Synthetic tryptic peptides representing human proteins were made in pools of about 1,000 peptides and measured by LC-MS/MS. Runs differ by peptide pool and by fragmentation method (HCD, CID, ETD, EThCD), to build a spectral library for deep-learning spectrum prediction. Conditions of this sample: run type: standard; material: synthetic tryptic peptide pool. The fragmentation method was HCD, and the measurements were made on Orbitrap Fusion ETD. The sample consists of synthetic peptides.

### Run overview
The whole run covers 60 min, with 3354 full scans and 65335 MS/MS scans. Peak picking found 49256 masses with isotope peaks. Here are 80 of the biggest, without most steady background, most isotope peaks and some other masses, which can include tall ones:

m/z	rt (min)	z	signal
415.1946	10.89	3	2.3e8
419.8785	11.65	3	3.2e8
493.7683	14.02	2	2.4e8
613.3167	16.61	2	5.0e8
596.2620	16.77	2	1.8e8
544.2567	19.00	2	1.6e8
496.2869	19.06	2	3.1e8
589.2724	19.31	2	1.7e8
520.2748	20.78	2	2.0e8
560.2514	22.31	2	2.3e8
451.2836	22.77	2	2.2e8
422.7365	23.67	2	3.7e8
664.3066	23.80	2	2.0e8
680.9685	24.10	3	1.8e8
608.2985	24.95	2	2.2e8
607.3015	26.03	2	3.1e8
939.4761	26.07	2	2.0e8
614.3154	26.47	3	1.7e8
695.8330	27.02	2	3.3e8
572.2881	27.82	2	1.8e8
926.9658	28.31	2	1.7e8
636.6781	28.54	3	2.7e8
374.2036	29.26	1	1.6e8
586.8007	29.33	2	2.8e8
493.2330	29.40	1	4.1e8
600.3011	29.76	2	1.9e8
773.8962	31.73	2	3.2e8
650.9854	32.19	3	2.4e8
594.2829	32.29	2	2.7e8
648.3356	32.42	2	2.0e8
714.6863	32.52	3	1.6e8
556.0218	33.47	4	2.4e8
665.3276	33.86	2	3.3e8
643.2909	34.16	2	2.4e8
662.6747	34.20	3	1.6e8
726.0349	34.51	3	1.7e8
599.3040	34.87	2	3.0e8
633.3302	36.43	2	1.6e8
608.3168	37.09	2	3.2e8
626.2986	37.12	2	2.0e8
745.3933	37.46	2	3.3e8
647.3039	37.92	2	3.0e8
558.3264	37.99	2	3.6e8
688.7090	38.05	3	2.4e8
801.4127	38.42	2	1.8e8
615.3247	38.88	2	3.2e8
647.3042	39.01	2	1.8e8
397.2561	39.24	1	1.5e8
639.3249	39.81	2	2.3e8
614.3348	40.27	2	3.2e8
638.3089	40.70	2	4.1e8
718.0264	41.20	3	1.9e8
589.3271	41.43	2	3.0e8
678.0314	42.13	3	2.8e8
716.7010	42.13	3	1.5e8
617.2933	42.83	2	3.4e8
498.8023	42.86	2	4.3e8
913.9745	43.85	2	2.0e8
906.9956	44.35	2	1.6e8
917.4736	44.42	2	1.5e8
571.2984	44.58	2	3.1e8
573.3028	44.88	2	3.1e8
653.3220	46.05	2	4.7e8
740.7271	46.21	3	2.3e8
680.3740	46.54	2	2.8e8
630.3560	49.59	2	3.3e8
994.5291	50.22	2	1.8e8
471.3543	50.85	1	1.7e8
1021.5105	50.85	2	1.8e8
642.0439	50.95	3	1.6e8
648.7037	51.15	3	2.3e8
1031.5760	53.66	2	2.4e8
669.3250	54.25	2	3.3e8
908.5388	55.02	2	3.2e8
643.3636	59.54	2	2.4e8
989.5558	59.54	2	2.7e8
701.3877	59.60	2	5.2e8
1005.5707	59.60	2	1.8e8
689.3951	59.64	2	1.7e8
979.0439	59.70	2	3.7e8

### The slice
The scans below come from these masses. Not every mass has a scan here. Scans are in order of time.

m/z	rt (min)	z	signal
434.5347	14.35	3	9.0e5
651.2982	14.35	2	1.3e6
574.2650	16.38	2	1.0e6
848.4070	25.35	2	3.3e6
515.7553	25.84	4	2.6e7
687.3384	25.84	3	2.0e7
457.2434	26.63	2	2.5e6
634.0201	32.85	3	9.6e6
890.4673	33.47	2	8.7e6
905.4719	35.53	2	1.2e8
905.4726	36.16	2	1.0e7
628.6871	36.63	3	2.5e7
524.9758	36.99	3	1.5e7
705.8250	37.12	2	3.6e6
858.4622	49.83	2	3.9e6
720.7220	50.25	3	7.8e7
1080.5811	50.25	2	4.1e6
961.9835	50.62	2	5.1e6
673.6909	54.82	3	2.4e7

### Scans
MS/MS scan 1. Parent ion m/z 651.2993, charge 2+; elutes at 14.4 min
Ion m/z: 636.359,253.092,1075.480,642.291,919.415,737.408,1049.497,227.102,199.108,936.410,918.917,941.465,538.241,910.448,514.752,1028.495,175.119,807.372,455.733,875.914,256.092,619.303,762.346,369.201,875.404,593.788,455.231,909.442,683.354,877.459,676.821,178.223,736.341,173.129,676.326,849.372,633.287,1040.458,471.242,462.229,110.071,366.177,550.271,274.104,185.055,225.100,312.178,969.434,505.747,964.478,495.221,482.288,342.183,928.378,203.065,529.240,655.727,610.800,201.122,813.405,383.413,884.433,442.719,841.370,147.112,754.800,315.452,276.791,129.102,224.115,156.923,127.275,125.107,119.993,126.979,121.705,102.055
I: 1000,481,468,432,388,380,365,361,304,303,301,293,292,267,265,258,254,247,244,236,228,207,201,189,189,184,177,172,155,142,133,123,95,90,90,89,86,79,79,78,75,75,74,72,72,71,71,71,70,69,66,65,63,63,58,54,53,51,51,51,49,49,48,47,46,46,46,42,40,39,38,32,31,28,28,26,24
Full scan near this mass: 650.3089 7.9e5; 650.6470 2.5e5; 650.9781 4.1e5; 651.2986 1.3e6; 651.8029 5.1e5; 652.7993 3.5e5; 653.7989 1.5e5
Fragment assignments: imm(H) = 110.071, y1 = 175.119, b2-H2O = 185.055, b2 = 203.065, b3-H2O = 256.092, b3 = 274.104, y2 = 312.178, y3 = 369.201, y9-H2O^2 = 462.229, y9^2 = 471.242, y4 = 482.288, y10-H2O^2 = 505.747, y10^2 = 514.752, y11^2 = 550.271, y12^2 = 593.788, precursor-CH4SO^2 = 619.303, y6 = 636.359, precursor-H2O^2 = 642.291, y7 = 737.408, y9-CH4SO = 877.459, y8 = 884.433, y9 = 941.465, y10 = 1028.495
Putative peptide: DSASGM[Oxidation]TPGLGHR [0.99]

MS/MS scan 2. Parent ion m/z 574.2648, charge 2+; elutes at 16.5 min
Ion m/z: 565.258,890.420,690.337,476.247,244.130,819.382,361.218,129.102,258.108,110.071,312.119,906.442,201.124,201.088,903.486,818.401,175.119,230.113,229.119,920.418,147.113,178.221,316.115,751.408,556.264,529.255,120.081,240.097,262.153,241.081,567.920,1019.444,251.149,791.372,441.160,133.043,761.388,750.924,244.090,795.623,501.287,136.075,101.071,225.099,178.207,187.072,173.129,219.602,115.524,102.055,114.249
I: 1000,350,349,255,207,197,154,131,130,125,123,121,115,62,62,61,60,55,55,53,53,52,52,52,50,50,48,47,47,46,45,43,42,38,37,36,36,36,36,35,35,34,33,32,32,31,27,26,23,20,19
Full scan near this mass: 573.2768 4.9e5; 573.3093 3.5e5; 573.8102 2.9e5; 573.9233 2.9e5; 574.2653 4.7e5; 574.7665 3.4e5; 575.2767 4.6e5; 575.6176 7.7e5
Fragment assignments: a1 = 101.071, imm(E) = 102.055, y1 = 175.119, int EA = 201.088, a2 = 230.113, b2-H2O = 240.097, b2-NH3 = 241.081, b2 = 258.108, y2 = 262.153, b3-NH3 = 312.119, int AED = 316.115, y3 = 361.218, b4-NH3 = 441.160, y4 = 476.247, precursor-H2O^2 = 565.258, y6 = 690.337, y7 = 819.382, y8 = 890.420
Putative peptide: QEAEDVDVSR [0.99]

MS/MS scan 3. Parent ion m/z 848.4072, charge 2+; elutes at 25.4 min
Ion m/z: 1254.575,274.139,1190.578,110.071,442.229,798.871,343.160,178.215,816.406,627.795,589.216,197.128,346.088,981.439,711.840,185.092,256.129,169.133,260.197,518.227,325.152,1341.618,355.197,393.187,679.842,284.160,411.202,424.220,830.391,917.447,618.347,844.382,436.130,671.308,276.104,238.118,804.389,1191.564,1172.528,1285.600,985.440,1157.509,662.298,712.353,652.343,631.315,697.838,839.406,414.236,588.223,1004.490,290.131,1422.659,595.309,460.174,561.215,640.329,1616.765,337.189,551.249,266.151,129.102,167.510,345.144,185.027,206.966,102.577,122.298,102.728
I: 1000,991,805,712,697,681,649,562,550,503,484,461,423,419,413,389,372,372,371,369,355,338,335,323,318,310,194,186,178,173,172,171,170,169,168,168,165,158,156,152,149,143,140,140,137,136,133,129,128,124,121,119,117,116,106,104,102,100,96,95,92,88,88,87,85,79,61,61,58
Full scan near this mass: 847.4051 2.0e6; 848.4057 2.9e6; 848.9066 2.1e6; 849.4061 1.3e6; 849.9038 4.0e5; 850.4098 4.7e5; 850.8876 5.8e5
Fragment assignments: imm(H) = 110.071, a2 = 169.133, int PS = 185.092, b2 = 197.128, y3-H2O = 256.129, b3-H2O = 266.151, y3 = 274.139, int M[Oxidation]AG = 276.104, b3 = 284.160, b4-H2O = 337.189, int PSAS = 343.160, b4 = 355.197, y4-H2O = 393.187, y4 = 411.202, a5 = 414.236, b5-H2O = 424.220, b5 = 442.229, y6 = 595.309, y13^2 = 627.795, b7 = 640.329, y7 = 652.343, y14-H2O^2 = 662.298, y14^2 = 671.308, b15^2 = 711.840, b15^2 iso1 = 712.353, y17^2 = 798.871, precursor-CH4SO^2 = 816.406, precursor-H2O^2 = 839.406, y10 = 985.440, y12 = 1157.509, b13 = 1172.528, y13-CH4SO = 1190.578, y13-CH4SO iso1 = 1191.564, y13 = 1254.575, b14 = 1285.600, y14 = 1341.618, b15 = 1422.659
Putative peptide: VPSASPTADM[Oxidation]AGALHPSA [0.99]

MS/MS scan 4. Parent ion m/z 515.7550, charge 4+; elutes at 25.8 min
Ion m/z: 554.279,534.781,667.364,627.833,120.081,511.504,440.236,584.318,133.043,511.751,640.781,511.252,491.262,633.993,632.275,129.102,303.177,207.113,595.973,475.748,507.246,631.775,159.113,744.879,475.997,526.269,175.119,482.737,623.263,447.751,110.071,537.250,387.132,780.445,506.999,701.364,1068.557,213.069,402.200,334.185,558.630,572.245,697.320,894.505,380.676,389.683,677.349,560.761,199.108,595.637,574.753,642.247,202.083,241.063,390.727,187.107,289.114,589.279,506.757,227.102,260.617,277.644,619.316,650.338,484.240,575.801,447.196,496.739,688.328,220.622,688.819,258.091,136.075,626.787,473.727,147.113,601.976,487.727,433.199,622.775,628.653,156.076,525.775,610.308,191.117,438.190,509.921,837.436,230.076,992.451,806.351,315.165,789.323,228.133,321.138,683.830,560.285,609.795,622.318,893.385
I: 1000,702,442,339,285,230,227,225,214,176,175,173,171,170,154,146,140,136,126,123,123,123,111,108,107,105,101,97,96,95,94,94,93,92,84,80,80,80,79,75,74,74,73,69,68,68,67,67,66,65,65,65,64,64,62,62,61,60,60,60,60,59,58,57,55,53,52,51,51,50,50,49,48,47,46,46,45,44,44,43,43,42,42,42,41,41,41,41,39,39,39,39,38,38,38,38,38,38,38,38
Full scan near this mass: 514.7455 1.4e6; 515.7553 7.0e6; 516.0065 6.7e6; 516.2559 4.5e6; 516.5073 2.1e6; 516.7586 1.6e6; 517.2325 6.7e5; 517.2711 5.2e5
Fragment assignments: imm(H) = 110.071, imm(F) = 120.081, imm(C(cam)) = 133.043, int SV-CO = 159.113, y1 = 175.119, int SV = 187.107, a2 = 199.108, int SN = 202.083, y3^2 = 220.622, b2 = 227.102, int NL = 228.133, y4^2 = 277.644, int SSN = 289.114, y2 = 303.177, int SNL = 315.165, b6-H2O^2 = 321.138, y5^2 = 334.185, b3 = 387.132, y6^2 = 390.727, int SSNL = 402.200, b8-H2O^2 = 438.190, y3 = 440.236, b8^2 = 447.196, y7^2 = 447.751, b9-H2O^2 = 487.727, y8^2 = 491.262, precursor-H2O^4 = 511.252, precursor-NH3^4 = 511.504, precursor-NH3^4 iso1 = 511.751, y9-H2O^2 = 525.775, y9-NH3^2 = 526.269, y9^2 = 534.781, y4-NH3 = 537.250, y4 = 554.279, y15^3 = 558.630, b5 = 572.245, b11-H2O^2 = 574.753, y10-NH3^2 = 575.801, y10^2 = 584.318, y11-NH3^2 = 619.316, y11^2 = 627.833, b12-H2O^2 = 631.775, b12-NH3^2 = 632.275, b12^2 = 640.781, b6-NH3 = 642.247, y5-NH3 = 650.338, y5 = 667.364, b13-H2O^2 = 688.328, b13-NH3^2 = 688.819, b13^2 = 697.320, y12^2 = 701.364, y13^2 = 744.879, y6 = 780.445, b7-NH3 = 789.323, b7 = 806.351, y15^2 = 837.436, b8 = 893.385, b9 = 992.451, y9 = 1068.557
Putative peptide: PEC[Carbamidomethyl]GKSFSVSSNLINHQR [0.99]

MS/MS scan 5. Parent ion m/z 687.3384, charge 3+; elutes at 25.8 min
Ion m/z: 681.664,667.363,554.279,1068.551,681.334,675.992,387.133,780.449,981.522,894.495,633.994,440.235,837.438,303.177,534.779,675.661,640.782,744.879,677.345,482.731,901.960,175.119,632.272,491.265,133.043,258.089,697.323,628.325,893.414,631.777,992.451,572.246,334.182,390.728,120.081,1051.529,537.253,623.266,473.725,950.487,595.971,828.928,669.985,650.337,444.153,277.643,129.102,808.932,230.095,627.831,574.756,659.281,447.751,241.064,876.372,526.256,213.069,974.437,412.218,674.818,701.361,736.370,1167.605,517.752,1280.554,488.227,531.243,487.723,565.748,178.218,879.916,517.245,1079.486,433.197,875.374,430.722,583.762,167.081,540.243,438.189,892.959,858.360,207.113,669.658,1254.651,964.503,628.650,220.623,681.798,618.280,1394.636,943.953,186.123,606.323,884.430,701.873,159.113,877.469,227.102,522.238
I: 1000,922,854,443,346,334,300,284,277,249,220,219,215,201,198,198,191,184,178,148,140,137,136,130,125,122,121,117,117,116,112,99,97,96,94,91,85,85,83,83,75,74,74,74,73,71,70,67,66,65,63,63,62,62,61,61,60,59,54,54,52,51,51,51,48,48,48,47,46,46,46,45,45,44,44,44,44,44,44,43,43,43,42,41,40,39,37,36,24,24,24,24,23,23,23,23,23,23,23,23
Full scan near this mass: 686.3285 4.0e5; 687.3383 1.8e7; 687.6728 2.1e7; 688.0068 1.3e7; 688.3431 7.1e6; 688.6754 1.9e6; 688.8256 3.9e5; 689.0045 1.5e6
The same neutral mass as scan 4, in a different charge state and at about the same time. Shared peaks include that scan's y7^2, y8^2, y9, y9^2, y11^2, y12^2, y13^2 and y15^2.
Fragment assignments: imm(F) = 120.081, imm(C(cam)) = 133.043, y1 = 175.119, int GK = 186.123, y3^2 = 220.623, b2 = 227.102, y4^2 = 277.643, y2 = 303.177, y5^2 = 334.182, b3 = 387.133, y6^2 = 390.728, b8-H2O^2 = 438.189, y3 = 440.235, b4 = 444.153, y7^2 = 447.751, b9-H2O^2 = 487.723, b9-H2O^2 iso1 = 488.227, y8^2 = 491.265, b10-H2O^2 = 531.243, y9^2 = 534.779, y4-NH3 = 537.253, b10^2 = 540.243, y4 = 554.279, b5 = 572.246, b11-H2O^2 = 574.756, b11^2 = 583.762, y11^2 = 627.831, b12-H2O^2 = 631.777, b12-NH3^2 = 632.272, b12^2 = 640.782, y5-NH3 = 650.337, b6 = 659.281, y5 = 667.363, precursor-H2O^3 = 681.334, precursor-NH3^3 = 681.664, b13^2 = 697.323, y12^2 = 701.361, y12^2 iso1 = 701.873, y13-NH3^2 = 736.370, y13^2 = 744.879, y6 = 780.449, y14^2 = 808.932, y15-NH3^2 = 828.928, y15^2 = 837.438, b8-H2O = 875.374, y7-NH3 = 877.469, y7 = 894.495, y8-NH3 = 964.503, b9-H2O = 974.437, y8 = 981.522, b9 = 992.451, y9-NH3 = 1051.529, y9 = 1068.551, b10 = 1079.486, y11 = 1254.651, b12 = 1280.554
Putative peptide: PEC[Carbamidomethyl]GKSFSVSSNLINHQR [0.99]

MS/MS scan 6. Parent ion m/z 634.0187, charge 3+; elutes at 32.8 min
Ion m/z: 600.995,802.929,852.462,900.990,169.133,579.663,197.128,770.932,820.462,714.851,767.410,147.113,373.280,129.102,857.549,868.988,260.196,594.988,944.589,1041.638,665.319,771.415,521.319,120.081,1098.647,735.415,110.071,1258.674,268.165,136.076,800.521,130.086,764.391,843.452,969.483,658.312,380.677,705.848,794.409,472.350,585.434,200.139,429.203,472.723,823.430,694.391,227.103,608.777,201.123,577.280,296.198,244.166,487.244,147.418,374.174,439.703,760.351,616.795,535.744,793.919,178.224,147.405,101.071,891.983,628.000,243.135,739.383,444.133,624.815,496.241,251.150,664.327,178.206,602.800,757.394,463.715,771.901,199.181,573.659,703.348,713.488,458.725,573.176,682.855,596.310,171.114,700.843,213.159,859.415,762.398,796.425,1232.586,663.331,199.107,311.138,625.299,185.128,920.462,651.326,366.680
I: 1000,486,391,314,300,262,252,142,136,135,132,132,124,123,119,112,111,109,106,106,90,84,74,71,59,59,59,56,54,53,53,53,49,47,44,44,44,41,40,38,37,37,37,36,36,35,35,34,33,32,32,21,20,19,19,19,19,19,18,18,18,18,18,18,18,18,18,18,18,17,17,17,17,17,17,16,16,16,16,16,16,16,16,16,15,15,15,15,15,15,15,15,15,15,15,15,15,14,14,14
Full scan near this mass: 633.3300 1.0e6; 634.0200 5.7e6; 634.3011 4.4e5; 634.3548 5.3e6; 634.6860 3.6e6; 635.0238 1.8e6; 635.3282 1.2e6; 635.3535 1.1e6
Fragment assignments: imm(Q) = 101.071, y1-H2O = 129.102, y1-NH3 = 130.086, y1 = 147.113, a2 = 169.133, b2 = 197.128, y2 = 260.196, b3 = 268.165, y3 = 373.280, y4 = 472.350, y10^2 = 521.319, y5 = 585.434, b13^2 = 658.312, b14-H2O^2 = 705.848, y6 = 713.488, b14^2 = 714.851, b15^2 = 764.391, y7 = 800.521, y16-CH4SO^2 = 820.462, y16-H2O^2 = 843.452, y16^2 = 852.462, y8 = 857.549, b8 = 859.415, y9 = 944.589, y10 = 1041.638, y11 = 1098.647, y12 = 1258.674
Putative peptide: PVAKM[Oxidation]VC[Carbamidomethyl]GPSGSQLVLLK [0.99]

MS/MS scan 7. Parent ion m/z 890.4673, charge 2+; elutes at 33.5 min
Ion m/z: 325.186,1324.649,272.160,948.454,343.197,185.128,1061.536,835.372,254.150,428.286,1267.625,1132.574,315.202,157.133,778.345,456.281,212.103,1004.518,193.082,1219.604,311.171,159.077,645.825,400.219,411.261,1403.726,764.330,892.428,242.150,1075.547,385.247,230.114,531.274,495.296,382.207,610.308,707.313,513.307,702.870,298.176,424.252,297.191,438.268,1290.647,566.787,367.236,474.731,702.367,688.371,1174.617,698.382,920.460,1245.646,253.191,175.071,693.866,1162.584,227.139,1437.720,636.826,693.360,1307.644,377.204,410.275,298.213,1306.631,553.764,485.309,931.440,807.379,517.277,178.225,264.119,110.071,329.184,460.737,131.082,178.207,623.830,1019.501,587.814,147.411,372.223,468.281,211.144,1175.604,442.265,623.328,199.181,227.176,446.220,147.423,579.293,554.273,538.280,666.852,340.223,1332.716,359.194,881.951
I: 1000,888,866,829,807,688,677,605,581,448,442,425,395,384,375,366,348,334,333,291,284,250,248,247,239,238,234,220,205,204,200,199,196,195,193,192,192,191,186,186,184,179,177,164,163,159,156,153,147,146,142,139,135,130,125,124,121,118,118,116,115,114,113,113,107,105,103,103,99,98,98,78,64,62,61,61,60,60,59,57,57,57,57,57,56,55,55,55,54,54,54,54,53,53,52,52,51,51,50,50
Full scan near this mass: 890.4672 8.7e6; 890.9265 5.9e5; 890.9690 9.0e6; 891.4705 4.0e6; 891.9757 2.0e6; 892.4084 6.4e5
Fragment assignments: imm(H) = 110.071, int AS-CO = 131.082, a2 = 157.133, int AS = 159.077, y2-H2O = 175.071, b2 = 185.128, y2 = 193.082, int IL-CO = 199.181, int ASA-H2O = 212.103, int IL = 227.176, int ASA = 230.114, int ALG = 242.150, b3-H2O = 254.150, y3 = 264.119, b3 = 272.160, int AIL = 298.213, a4 = 315.202, b4-H2O = 325.186, int SALG = 329.184, b4 = 343.197, y4-H2O = 359.194, y4 = 377.204, int ILAS = 385.247, a5 = 428.286, b5-H2O = 438.268, b5 = 456.281, a6 = 485.309, b6-H2O = 495.296, b6 = 513.307, b12^2 = 610.308, b13-H2O^2 = 636.826, b13^2 = 645.825, b14-H2O^2 = 693.360, b14-H2O^2 iso1 = 693.866, y7 = 698.382, b14^2 = 702.367, b14^2 iso1 = 702.870, int PSQEQH = 707.313, precursor-NH3^2 = 881.951, b12 = 1219.604, y12 = 1267.625, b13 = 1290.647, y13-H2O = 1306.631, y13-H2O iso1 = 1307.644, y13 = 1324.649, b14 = 1403.726, y14 = 1437.720
Putative peptide: LASALGPSQEQHAILASS [0.99]

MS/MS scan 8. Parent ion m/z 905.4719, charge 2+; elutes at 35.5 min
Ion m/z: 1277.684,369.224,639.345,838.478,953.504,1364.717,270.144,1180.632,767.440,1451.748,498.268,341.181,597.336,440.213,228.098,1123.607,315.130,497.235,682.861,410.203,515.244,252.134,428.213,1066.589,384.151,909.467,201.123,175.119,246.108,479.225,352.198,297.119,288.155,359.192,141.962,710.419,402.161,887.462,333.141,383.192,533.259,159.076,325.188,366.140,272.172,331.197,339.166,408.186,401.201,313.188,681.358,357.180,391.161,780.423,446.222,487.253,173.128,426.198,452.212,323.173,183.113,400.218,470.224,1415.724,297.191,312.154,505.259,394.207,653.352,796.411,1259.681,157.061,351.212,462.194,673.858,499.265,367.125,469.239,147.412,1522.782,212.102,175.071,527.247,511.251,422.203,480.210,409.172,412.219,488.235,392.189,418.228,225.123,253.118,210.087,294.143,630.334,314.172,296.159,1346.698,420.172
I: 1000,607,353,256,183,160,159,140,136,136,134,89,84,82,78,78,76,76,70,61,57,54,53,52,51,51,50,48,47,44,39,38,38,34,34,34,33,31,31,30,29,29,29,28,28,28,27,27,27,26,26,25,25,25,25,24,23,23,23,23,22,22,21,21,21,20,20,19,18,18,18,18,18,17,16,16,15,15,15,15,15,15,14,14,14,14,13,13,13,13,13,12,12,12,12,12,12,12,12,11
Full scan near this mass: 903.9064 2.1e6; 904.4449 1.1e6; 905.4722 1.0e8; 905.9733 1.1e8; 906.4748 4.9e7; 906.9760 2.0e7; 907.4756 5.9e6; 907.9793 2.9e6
Fragment assignments: int SS-H2O = 157.061, int SA = 159.076, a2 = 173.128, int SS = 175.071, y1 = 175.119, b2-H2O = 183.113, b2 = 201.123, int PGG = 212.102, int SSA-H2O = 228.098, int SSA = 246.108, b3-H2O = 270.144, y2 = 272.172, b3 = 288.155, int PGGL = 325.188, a4 = 331.197, int SSAS = 333.141, b4-H2O = 341.181, y3-H2O = 351.212, y3-NH3 = 352.198, int GLDA = 357.180, b4 = 359.192, y3 = 369.224, a5 = 418.228, b5-H2O = 428.213, int PGGLD = 440.213, b5 = 446.222, y4 = 498.268, y4 iso1 = 499.265, a6 = 505.259, int PGGLDA = 511.251, b6-H2O = 515.244, b6 = 533.259, y5 = 597.336, y13^2 = 639.345, y14-H2O^2 = 673.858, y14^2 = 682.861, y6 = 710.419, y7 = 767.440, y17-H2O^2 = 796.411, y8 = 838.478, y9 = 953.504, y10 = 1066.589, y11 = 1123.607, y12 = 1180.632, y13-H2O = 1259.681, y13 = 1277.684, y14-H2O = 1346.698, y14 = 1364.717, y15 = 1451.748, y16 = 1522.782
Putative peptide: LSSASSPGGLDAGLVEPPR [0.99]

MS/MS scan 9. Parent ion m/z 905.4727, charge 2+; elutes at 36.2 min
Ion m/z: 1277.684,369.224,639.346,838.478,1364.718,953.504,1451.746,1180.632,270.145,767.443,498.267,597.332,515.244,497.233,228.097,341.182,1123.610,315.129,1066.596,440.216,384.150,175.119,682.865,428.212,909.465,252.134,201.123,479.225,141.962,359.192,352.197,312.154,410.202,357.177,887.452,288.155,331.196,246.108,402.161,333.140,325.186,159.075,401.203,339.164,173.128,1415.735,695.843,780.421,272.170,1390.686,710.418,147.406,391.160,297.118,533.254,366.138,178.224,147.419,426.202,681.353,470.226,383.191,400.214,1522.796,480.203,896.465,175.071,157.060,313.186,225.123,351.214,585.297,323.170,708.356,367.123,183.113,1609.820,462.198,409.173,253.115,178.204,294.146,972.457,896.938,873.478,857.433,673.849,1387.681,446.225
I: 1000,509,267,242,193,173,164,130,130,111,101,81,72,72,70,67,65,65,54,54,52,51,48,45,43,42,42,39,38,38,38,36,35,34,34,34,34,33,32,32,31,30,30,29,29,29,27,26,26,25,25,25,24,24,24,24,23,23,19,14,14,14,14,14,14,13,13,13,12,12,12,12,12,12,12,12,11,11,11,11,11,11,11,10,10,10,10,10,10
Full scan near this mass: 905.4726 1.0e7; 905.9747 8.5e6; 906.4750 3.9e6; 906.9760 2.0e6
The same precursor as scan 8. Shared peaks include scan 8's y11, y12, y13, y13^2, y14, y14^2, y15 and y16.
Fragment assignments: int SS-H2O = 157.060, int SA = 159.075, a2 = 173.128, int SS = 175.071, y1 = 175.119, b2-H2O = 183.113, b2 = 201.123, int SSA-H2O = 228.097, int SSA = 246.108, b3-H2O = 270.145, y2 = 272.170, b3 = 288.155, int PGGL = 325.186, a4 = 331.196, int SSAS = 333.140, b4-H2O = 341.182, y3-H2O = 351.214, y3-NH3 = 352.197, int GLDA = 357.177, b4 = 359.192, y3 = 369.224, b5-H2O = 428.212, int PGGLD = 440.216, b5 = 446.225, y4 = 498.267, b6-H2O = 515.244, b6 = 533.254, y5 = 597.332, y13^2 = 639.346, y14-H2O^2 = 673.849, y14^2 = 682.865, y6 = 710.418, y7 = 767.443, y8 = 838.478, b10 = 857.433, precursor-H2O^2 = 896.465, y9 = 953.504, b11 = 972.457, y10 = 1066.596, y11 = 1123.610, y12 = 1180.632, y13 = 1277.684, y14 = 1364.718, y15 = 1451.746, y16 = 1522.796, y17 = 1609.820
Putative peptide: LSSASSPGGLDAGLVEPPR [0.99]

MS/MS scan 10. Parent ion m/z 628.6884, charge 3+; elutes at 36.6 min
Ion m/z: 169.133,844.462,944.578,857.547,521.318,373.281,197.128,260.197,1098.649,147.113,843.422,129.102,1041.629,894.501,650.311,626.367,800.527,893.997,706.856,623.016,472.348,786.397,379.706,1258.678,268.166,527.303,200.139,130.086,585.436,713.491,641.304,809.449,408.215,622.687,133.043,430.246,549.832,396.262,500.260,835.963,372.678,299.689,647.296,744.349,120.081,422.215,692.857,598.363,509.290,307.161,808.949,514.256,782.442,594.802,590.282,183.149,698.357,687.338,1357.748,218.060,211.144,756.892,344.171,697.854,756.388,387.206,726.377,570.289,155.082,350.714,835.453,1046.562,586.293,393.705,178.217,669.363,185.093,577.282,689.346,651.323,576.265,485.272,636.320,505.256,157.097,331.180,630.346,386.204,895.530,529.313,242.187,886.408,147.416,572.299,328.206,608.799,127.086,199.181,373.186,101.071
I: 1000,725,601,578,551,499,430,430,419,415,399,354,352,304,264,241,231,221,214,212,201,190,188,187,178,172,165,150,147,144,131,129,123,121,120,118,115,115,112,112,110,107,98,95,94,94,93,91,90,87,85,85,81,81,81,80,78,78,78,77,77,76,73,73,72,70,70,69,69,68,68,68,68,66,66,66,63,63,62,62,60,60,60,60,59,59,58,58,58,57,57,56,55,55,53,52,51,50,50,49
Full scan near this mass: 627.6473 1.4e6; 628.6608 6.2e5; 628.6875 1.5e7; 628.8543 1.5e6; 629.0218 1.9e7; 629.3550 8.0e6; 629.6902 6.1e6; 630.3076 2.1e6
Against scan 6, this peptide measures about 15.99 Da lighter. The peaks in common include scan 6's y6, y7, y8, y9, y10, y10^2, y11 and y12. Shifted by that mass, divided by the ion's charge: scan 6's b8 to 843.422, b13^2 to 650.311, b14^2 to 706.856, b15^2 to 756.388, y16^2 to 844.462.
Fragment assignments: imm(Q) = 101.071, int GP-CO = 127.086, y1-H2O = 129.102, y1-NH3 = 130.086, imm(C(cam)) = 133.043, y1 = 147.113, int GP = 155.082, int PS-CO = 157.097, a2 = 169.133, int PS = 185.093, b2 = 197.128, int AK = 200.139, int C[Carbamidomethyl]G = 218.060, y2-H2O = 242.187, y2 = 260.197, b3 = 268.166, int AKM = 331.180, y3 = 373.281, int GSQL = 386.204, b7^2 = 393.705, b4 = 396.262, b8^2 = 422.215, int VAKM = 430.246, y4 = 472.348, b10-H2O^2 = 505.256, b5-H2O = 509.290, b10^2 = 514.256, y10^2 = 521.318, b5 = 527.303, y11^2 = 549.832, int PSGSQL = 570.289, b12-H2O^2 = 577.282, y5 = 585.436, precursor-H2O^3 = 622.687, precursor-NH3^3 = 623.016, b6 = 626.367, b13-H2O^2 = 641.304, b13^2 = 650.311, b14-H2O^2 = 697.854, b14-H2O^2 iso1 = 698.357, b14^2 = 706.856, y6 = 713.491, b15^2 = 756.388, b15^2 iso1 = 756.892, b7 = 786.397, y7 = 800.527, y15^2 = 808.949, y15^2 iso1 = 809.449, y16-H2O^2 = 835.453, y16-H2O^2 iso1 = 835.963, b8 = 843.422, y16^2 = 844.462, y8 = 857.547, y17^2 = 893.997, y17^2 iso1 = 894.501, y9 = 944.578, y10 = 1041.629, y11 = 1098.649, y12 = 1258.678, y13 = 1357.748
Putative peptide: PVAKMVC[Carbamidomethyl]GPSGSQLVLLK [0.99]

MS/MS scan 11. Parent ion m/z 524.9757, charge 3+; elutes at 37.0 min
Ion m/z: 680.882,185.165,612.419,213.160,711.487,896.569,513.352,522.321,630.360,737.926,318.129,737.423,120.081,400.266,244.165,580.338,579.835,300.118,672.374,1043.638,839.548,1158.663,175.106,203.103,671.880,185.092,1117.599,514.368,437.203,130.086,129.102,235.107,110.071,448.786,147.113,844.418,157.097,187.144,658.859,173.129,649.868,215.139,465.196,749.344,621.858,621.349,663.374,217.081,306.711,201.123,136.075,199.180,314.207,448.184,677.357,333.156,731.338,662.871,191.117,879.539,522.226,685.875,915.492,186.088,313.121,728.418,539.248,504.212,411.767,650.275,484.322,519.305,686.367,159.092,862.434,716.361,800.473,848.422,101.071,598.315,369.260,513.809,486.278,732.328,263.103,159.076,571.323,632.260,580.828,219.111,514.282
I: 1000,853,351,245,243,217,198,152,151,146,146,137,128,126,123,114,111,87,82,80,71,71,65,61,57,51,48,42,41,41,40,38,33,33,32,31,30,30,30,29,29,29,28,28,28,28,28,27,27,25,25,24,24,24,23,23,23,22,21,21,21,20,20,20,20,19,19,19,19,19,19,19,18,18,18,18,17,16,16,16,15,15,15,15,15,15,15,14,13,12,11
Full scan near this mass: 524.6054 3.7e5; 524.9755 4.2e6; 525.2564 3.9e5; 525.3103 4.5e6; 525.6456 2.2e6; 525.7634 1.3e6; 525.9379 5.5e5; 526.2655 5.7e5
Fragment assignments: imm(Q) = 101.071, imm(F) = 120.081, y1-H2O = 129.102, y1-NH3 = 130.086, y1 = 147.113, int TT-CO = 175.106, int TT-H2O = 185.092, a2 = 185.165, int GQ = 186.088, int IT-CO = 187.144, int TT = 203.103, b2 = 213.160, int IT = 215.139, int TD = 217.081, int DF-CO = 235.107, y2 = 244.165, int DF = 263.103, int TTD-H2O = 300.118, y5^2 = 306.711, b3 = 314.207, int TTD = 318.129, int FGQ = 333.156, int VLR = 369.260, y3 = 400.266, y7-NH3^2 = 411.767, int DFGQ = 448.184, y8^2 = 448.786, int TTDF = 465.196, y4 = 513.352, y9-NH3^2 = 513.809, precursor-NH3^3 = 519.305, y9^2 = 522.321, y10-NH3^2 = 571.323, y10^2 = 579.835, y10^2 iso1 = 580.338, y5 = 612.419, y11-H2O^2 = 621.349, y11-H2O^2 iso1 = 621.858, y11^2 = 630.360, y12-H2O^2 = 671.880, y12-NH3^2 = 672.374, b6 = 677.357, y12^2 = 680.882, y6 = 711.487, b7-H2O = 716.361, y13-H2O^2 = 728.418, y13^2 = 737.423, y13^2 iso1 = 737.926, y7 = 839.548, b8-H2O = 844.418, b8 = 862.434, y8-NH3 = 879.539, y8 = 896.569, y9 = 1043.638, y10 = 1158.663
Putative peptide: VITTDFGQVVLRPK [0.99]

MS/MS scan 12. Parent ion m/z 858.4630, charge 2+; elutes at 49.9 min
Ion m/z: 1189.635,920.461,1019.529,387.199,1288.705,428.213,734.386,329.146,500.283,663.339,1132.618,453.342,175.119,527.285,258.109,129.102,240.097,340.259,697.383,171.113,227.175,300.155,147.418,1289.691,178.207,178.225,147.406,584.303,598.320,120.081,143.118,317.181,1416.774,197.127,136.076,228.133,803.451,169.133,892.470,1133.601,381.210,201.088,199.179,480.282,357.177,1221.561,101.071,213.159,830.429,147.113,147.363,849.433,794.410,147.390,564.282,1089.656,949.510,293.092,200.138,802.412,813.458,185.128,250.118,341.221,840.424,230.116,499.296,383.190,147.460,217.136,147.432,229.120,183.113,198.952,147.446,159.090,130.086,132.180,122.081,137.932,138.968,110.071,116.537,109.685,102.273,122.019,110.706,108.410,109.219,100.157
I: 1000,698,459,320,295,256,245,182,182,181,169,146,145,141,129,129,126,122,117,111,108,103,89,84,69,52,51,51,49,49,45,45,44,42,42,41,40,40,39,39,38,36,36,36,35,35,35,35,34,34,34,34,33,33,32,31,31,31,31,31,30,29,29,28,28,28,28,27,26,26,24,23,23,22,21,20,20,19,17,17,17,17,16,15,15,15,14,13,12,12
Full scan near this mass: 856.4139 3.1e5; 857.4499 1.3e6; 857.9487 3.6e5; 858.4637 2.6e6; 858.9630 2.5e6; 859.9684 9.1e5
Fragment assignments: imm(Q) = 101.071, imm(Y) = 136.076, a2 = 143.118, imm(W) = 159.090, b2 = 171.113, y1 = 175.119, int QV-CO = 200.138, int AE = 201.088, int LV = 213.159, int QV = 228.133, int EQ-CO = 230.116, int EQ-H2O = 240.097, int EQ = 258.109, b3 = 300.155, int AEQ = 329.146, int EQV = 357.177, y3 = 387.199, b4 = 428.213, y4 = 500.283, b5 = 527.285, b6 = 584.303, y5 = 663.339, b7 = 697.383, y6 = 734.386, y7 = 920.461, y8 = 1019.529, y9 = 1132.618, y10 = 1189.635, y11 = 1288.705, y11 iso1 = 1289.691, y12 = 1416.774
Putative peptide: VAEQVGLVWAYLPDR [0.99]

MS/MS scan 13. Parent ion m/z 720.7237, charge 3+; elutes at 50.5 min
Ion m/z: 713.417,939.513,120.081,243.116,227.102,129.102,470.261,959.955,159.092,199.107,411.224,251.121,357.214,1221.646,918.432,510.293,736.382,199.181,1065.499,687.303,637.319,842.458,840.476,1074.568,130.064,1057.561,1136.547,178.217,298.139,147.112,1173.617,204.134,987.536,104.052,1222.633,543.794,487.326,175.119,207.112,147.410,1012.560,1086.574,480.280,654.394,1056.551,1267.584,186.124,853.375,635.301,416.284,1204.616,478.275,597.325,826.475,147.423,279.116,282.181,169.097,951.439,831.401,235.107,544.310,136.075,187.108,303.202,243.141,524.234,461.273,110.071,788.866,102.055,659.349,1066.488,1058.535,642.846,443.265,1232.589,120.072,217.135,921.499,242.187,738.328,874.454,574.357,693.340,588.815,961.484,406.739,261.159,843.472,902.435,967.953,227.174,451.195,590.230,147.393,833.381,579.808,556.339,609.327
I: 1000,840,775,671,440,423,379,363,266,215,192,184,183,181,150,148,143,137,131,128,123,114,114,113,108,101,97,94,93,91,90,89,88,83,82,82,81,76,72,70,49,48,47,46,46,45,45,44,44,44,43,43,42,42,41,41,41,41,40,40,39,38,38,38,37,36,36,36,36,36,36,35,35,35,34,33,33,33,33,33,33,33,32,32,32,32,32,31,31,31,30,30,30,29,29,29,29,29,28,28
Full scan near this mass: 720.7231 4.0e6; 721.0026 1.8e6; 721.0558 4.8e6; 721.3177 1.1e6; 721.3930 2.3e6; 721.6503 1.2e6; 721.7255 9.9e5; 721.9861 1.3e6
Fragment assignments: imm(E) = 102.055, imm(F) = 120.081, y1-H2O = 129.102, y1 = 147.112, imm(W) = 159.092, y2-H2O = 186.124, y2-NH3 = 187.108, int PE-CO = 199.107, y2 = 204.134, int FS-CO = 207.112, int PE = 227.102, int FS = 235.107, b2 = 242.187, int PEA = 298.139, y3 = 303.202, y7^2 = 357.214, int PEAL = 411.224, y4 = 416.284, y9^2 = 470.261, y5 = 487.326, int PEALV = 510.293, int PEPEA = 524.234, y10^2 = 543.794, int PEPEAL = 637.319, b6 = 654.394, y7 = 713.417, b7 = 840.476, y8 = 842.458, y8 iso1 = 843.472, y9-H2O = 921.499, y9 = 939.513, b8 = 987.536, b9-H2O = 1056.551, b9-NH3 = 1057.561, b9 = 1074.568, y10 = 1086.574, y11 = 1173.617, b10-NH3 = 1204.616, b10 = 1221.646, b10 iso1 = 1222.633
Putative peptide: IKLGNQWFSFPEPEALVGK [0.99]

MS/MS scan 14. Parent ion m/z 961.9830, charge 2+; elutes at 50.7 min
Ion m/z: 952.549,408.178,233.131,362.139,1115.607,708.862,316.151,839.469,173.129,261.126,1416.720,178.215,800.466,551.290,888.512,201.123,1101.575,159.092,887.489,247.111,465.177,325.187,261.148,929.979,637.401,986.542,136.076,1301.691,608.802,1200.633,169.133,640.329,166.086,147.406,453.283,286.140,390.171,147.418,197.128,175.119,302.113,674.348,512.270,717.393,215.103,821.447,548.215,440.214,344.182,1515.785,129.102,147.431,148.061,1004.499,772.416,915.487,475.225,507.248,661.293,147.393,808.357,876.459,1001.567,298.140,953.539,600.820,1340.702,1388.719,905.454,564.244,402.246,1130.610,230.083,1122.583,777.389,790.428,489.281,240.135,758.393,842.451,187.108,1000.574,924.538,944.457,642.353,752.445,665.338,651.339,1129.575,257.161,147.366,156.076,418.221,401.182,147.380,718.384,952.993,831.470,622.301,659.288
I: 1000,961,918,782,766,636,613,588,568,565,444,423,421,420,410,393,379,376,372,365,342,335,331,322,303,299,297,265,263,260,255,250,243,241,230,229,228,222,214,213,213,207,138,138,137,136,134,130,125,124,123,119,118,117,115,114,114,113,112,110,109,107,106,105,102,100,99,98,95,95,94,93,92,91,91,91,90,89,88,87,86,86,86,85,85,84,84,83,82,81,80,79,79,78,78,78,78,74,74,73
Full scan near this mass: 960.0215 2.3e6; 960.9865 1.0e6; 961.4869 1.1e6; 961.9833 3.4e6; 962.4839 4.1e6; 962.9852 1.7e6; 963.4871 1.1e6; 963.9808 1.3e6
Fragment assignments: imm(Y) = 136.076, y1 = 148.061, imm(W) = 159.092, a2 = 173.129, b2 = 201.123, y2 = 261.148, b3-H2O = 298.140, b3 = 316.151, int PVQ = 325.187, y3-CH4SO = 344.182, int DVM[Oxidation] = 362.139, y3-H2O = 390.171, int WDV = 401.182, y3 = 408.178, int DPVQ = 440.214, int PVQK = 453.283, int YWD = 465.177, int DVM[Oxidation]L = 475.225, y4 = 507.248, b5 = 512.270, int WDVM[Oxidation] = 548.215, int YWDV = 564.244, int PVQKAL = 637.401, b6 = 640.329, b11-H2O^2 = 642.353, b11^2 = 651.339, b12^2 = 708.862, b13^2 = 758.393, y6 = 808.357, b8-H2O = 821.447, b8 = 839.469, precursor-CH4SO^2 = 929.979, b9 = 952.549, b9 iso1 = 953.539, b10 = 1115.607, b11 = 1301.691, a12 = 1388.719, b12 = 1416.720, b13 = 1515.785
Putative peptide: SLDPVQKALYWDVM[Oxidation]LE [0.99]

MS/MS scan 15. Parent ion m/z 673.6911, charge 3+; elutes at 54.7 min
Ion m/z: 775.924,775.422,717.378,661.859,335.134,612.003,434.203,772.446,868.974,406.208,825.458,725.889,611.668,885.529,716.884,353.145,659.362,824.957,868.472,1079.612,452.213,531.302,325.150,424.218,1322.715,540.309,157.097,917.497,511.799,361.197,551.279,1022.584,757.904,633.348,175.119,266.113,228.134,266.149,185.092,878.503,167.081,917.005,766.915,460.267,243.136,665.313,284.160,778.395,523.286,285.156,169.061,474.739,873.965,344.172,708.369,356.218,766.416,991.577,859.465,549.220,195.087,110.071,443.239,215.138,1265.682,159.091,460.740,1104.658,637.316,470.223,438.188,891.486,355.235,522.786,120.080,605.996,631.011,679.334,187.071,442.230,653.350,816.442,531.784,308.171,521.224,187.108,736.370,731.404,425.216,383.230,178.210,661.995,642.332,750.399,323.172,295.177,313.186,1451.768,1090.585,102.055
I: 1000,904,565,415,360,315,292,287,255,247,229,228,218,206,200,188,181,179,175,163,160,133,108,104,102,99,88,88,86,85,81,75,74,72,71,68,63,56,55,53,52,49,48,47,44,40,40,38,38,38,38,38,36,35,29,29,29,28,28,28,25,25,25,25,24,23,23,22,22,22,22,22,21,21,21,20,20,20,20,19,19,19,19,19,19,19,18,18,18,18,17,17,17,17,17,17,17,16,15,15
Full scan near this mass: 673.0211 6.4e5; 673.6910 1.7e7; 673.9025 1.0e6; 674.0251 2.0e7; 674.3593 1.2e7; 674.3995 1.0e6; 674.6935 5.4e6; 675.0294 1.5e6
Fragment assignments: a1 = 102.055, imm(H) = 110.071, int PS-CO = 157.097, imm(W) = 159.091, int PS-H2O = 167.081, b2-H2O = 169.061, y1 = 175.119, int PS = 185.092, b2 = 187.071, int SV = 187.108, int GH = 195.087, int VQ = 228.134, b3-H2O = 266.113, int PSV-H2O = 266.149, int PSV = 284.160, int VQG = 285.156, int GHL = 308.171, int LQA = 313.186, y2-NH3 = 344.172, b4-H2O = 353.145, int LLQ = 355.235, y2 = 361.197, int PSVV = 383.230, int GWGH = 438.188, a5 = 442.230, y3-NH3 = 443.239, b5-H2O = 452.213, y3 = 460.267, b5 = 470.223, y8^2 = 511.799, y4 = 531.302, y9^2 = 540.309, b6-H2O = 551.279, y16^3 = 611.668, y16^3 iso1 = 612.003, y10^2 = 633.348, y5-NH3 = 642.332, y11-NH3^2 = 653.350, y5 = 659.362, y11^2 = 661.859, b7-H2O = 679.334, y12-NH3^2 = 717.378, y12^2 = 725.889, y13-NH3^2 = 766.915, y6 = 772.446, y13^2 = 775.422, y13^2 iso1 = 775.924, y14-NH3^2 = 816.442, y14^2 = 824.957, y14^2 iso1 = 825.458, y15-H2O^2 = 859.465, y15^2 = 868.472, y15^2 iso1 = 868.974, y7 = 885.529, y16^2 = 917.005, y16^2 iso1 = 917.497, y8 = 1022.584, y9 = 1079.612, y10 = 1265.682, y11 = 1322.715
Putative peptide: EGPSVVQGWGHLLQAVWR [0.99]

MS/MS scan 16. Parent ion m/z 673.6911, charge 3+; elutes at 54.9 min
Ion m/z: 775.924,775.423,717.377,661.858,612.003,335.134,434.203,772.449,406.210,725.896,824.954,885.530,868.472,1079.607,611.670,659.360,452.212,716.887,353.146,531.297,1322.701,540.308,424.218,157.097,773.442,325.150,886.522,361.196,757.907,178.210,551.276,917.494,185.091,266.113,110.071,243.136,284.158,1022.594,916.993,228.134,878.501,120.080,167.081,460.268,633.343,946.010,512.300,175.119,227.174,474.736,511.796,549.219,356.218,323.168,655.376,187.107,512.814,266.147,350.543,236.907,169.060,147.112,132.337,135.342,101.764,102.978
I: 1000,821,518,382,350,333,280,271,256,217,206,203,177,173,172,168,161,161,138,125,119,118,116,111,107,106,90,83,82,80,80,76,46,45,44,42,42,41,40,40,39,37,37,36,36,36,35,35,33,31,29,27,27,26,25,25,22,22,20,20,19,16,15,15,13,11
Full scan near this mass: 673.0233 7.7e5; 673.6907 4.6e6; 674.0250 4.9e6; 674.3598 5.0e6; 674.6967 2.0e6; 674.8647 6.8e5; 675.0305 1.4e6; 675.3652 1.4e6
Same precursor as scan 15 and at about the same time. Recurring here: that scan's y11, y11^2, y12^2, y13^2, y14^2, y15^2, y16^2 and y16^3.
Fragment assignments: imm(H) = 110.071, int PS-CO = 157.097, int PS-H2O = 167.081, b2-H2O = 169.060, y1 = 175.119, int PS = 185.091, int SV = 187.107, int LL = 227.174, int VQ = 228.134, b3-H2O = 266.113, int PSV-H2O = 266.147, int PSV = 284.158, b4-H2O = 353.146, y2 = 361.196, b5-H2O = 452.212, y3 = 460.268, y8^2 = 511.796, y8^2 iso1 = 512.300, y4 = 531.297, y9^2 = 540.308, b6-H2O = 551.276, y16^3 = 611.670, y16^3 iso1 = 612.003, y10^2 = 633.343, y5 = 659.360, y11^2 = 661.858, y12-NH3^2 = 717.377, y12^2 = 725.896, y6 = 772.449, y6 iso1 = 773.442, y13^2 = 775.423, y13^2 iso1 = 775.924, y14^2 = 824.954, y15^2 = 868.472, y7 = 885.530, y7 iso1 = 886.522, y16^2 = 916.993, y16^2 iso1 = 917.494, y8 = 1022.594, y9 = 1079.607, y11 = 1322.701
Putative peptide: EGPSVVQGWGHLLQAVWR [0.99]

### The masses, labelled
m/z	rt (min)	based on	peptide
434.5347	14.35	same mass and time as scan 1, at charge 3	DSASGM[Oxidation]TPGLGHR
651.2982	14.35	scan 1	DSASGM[Oxidation]TPGLGHR
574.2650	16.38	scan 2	QEAEDVDVSR
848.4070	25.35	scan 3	VPSASPTADM[Oxidation]AGALHPSA
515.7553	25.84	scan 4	PEC[Carbamidomethyl]GKSFSVSSNLINHQR
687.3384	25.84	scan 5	PEC[Carbamidomethyl]GKSFSVSSNLINHQR
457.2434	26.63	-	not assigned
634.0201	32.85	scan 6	PVAKM[Oxidation]VC[Carbamidomethyl]GPSGSQLVLLK
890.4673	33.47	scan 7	LASALGPSQEQHAILASS
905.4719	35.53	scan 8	LSSASSPGGLDAGLVEPPR
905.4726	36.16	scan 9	LSSASSPGGLDAGLVEPPR
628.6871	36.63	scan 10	PVAKMVC[Carbamidomethyl]GPSGSQLVLLK
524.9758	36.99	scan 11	VITTDFGQVVLRPK
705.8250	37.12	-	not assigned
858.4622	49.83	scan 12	VAEQVGLVWAYLPDR
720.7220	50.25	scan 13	IKLGNQWFSFPEPEALVGK
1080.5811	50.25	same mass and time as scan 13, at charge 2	IKLGNQWFSFPEPEALVGK
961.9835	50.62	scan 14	SLDPVQKALYWDVM[Oxidation]LE
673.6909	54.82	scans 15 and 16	EGPSVVQGWGHLLQAVWR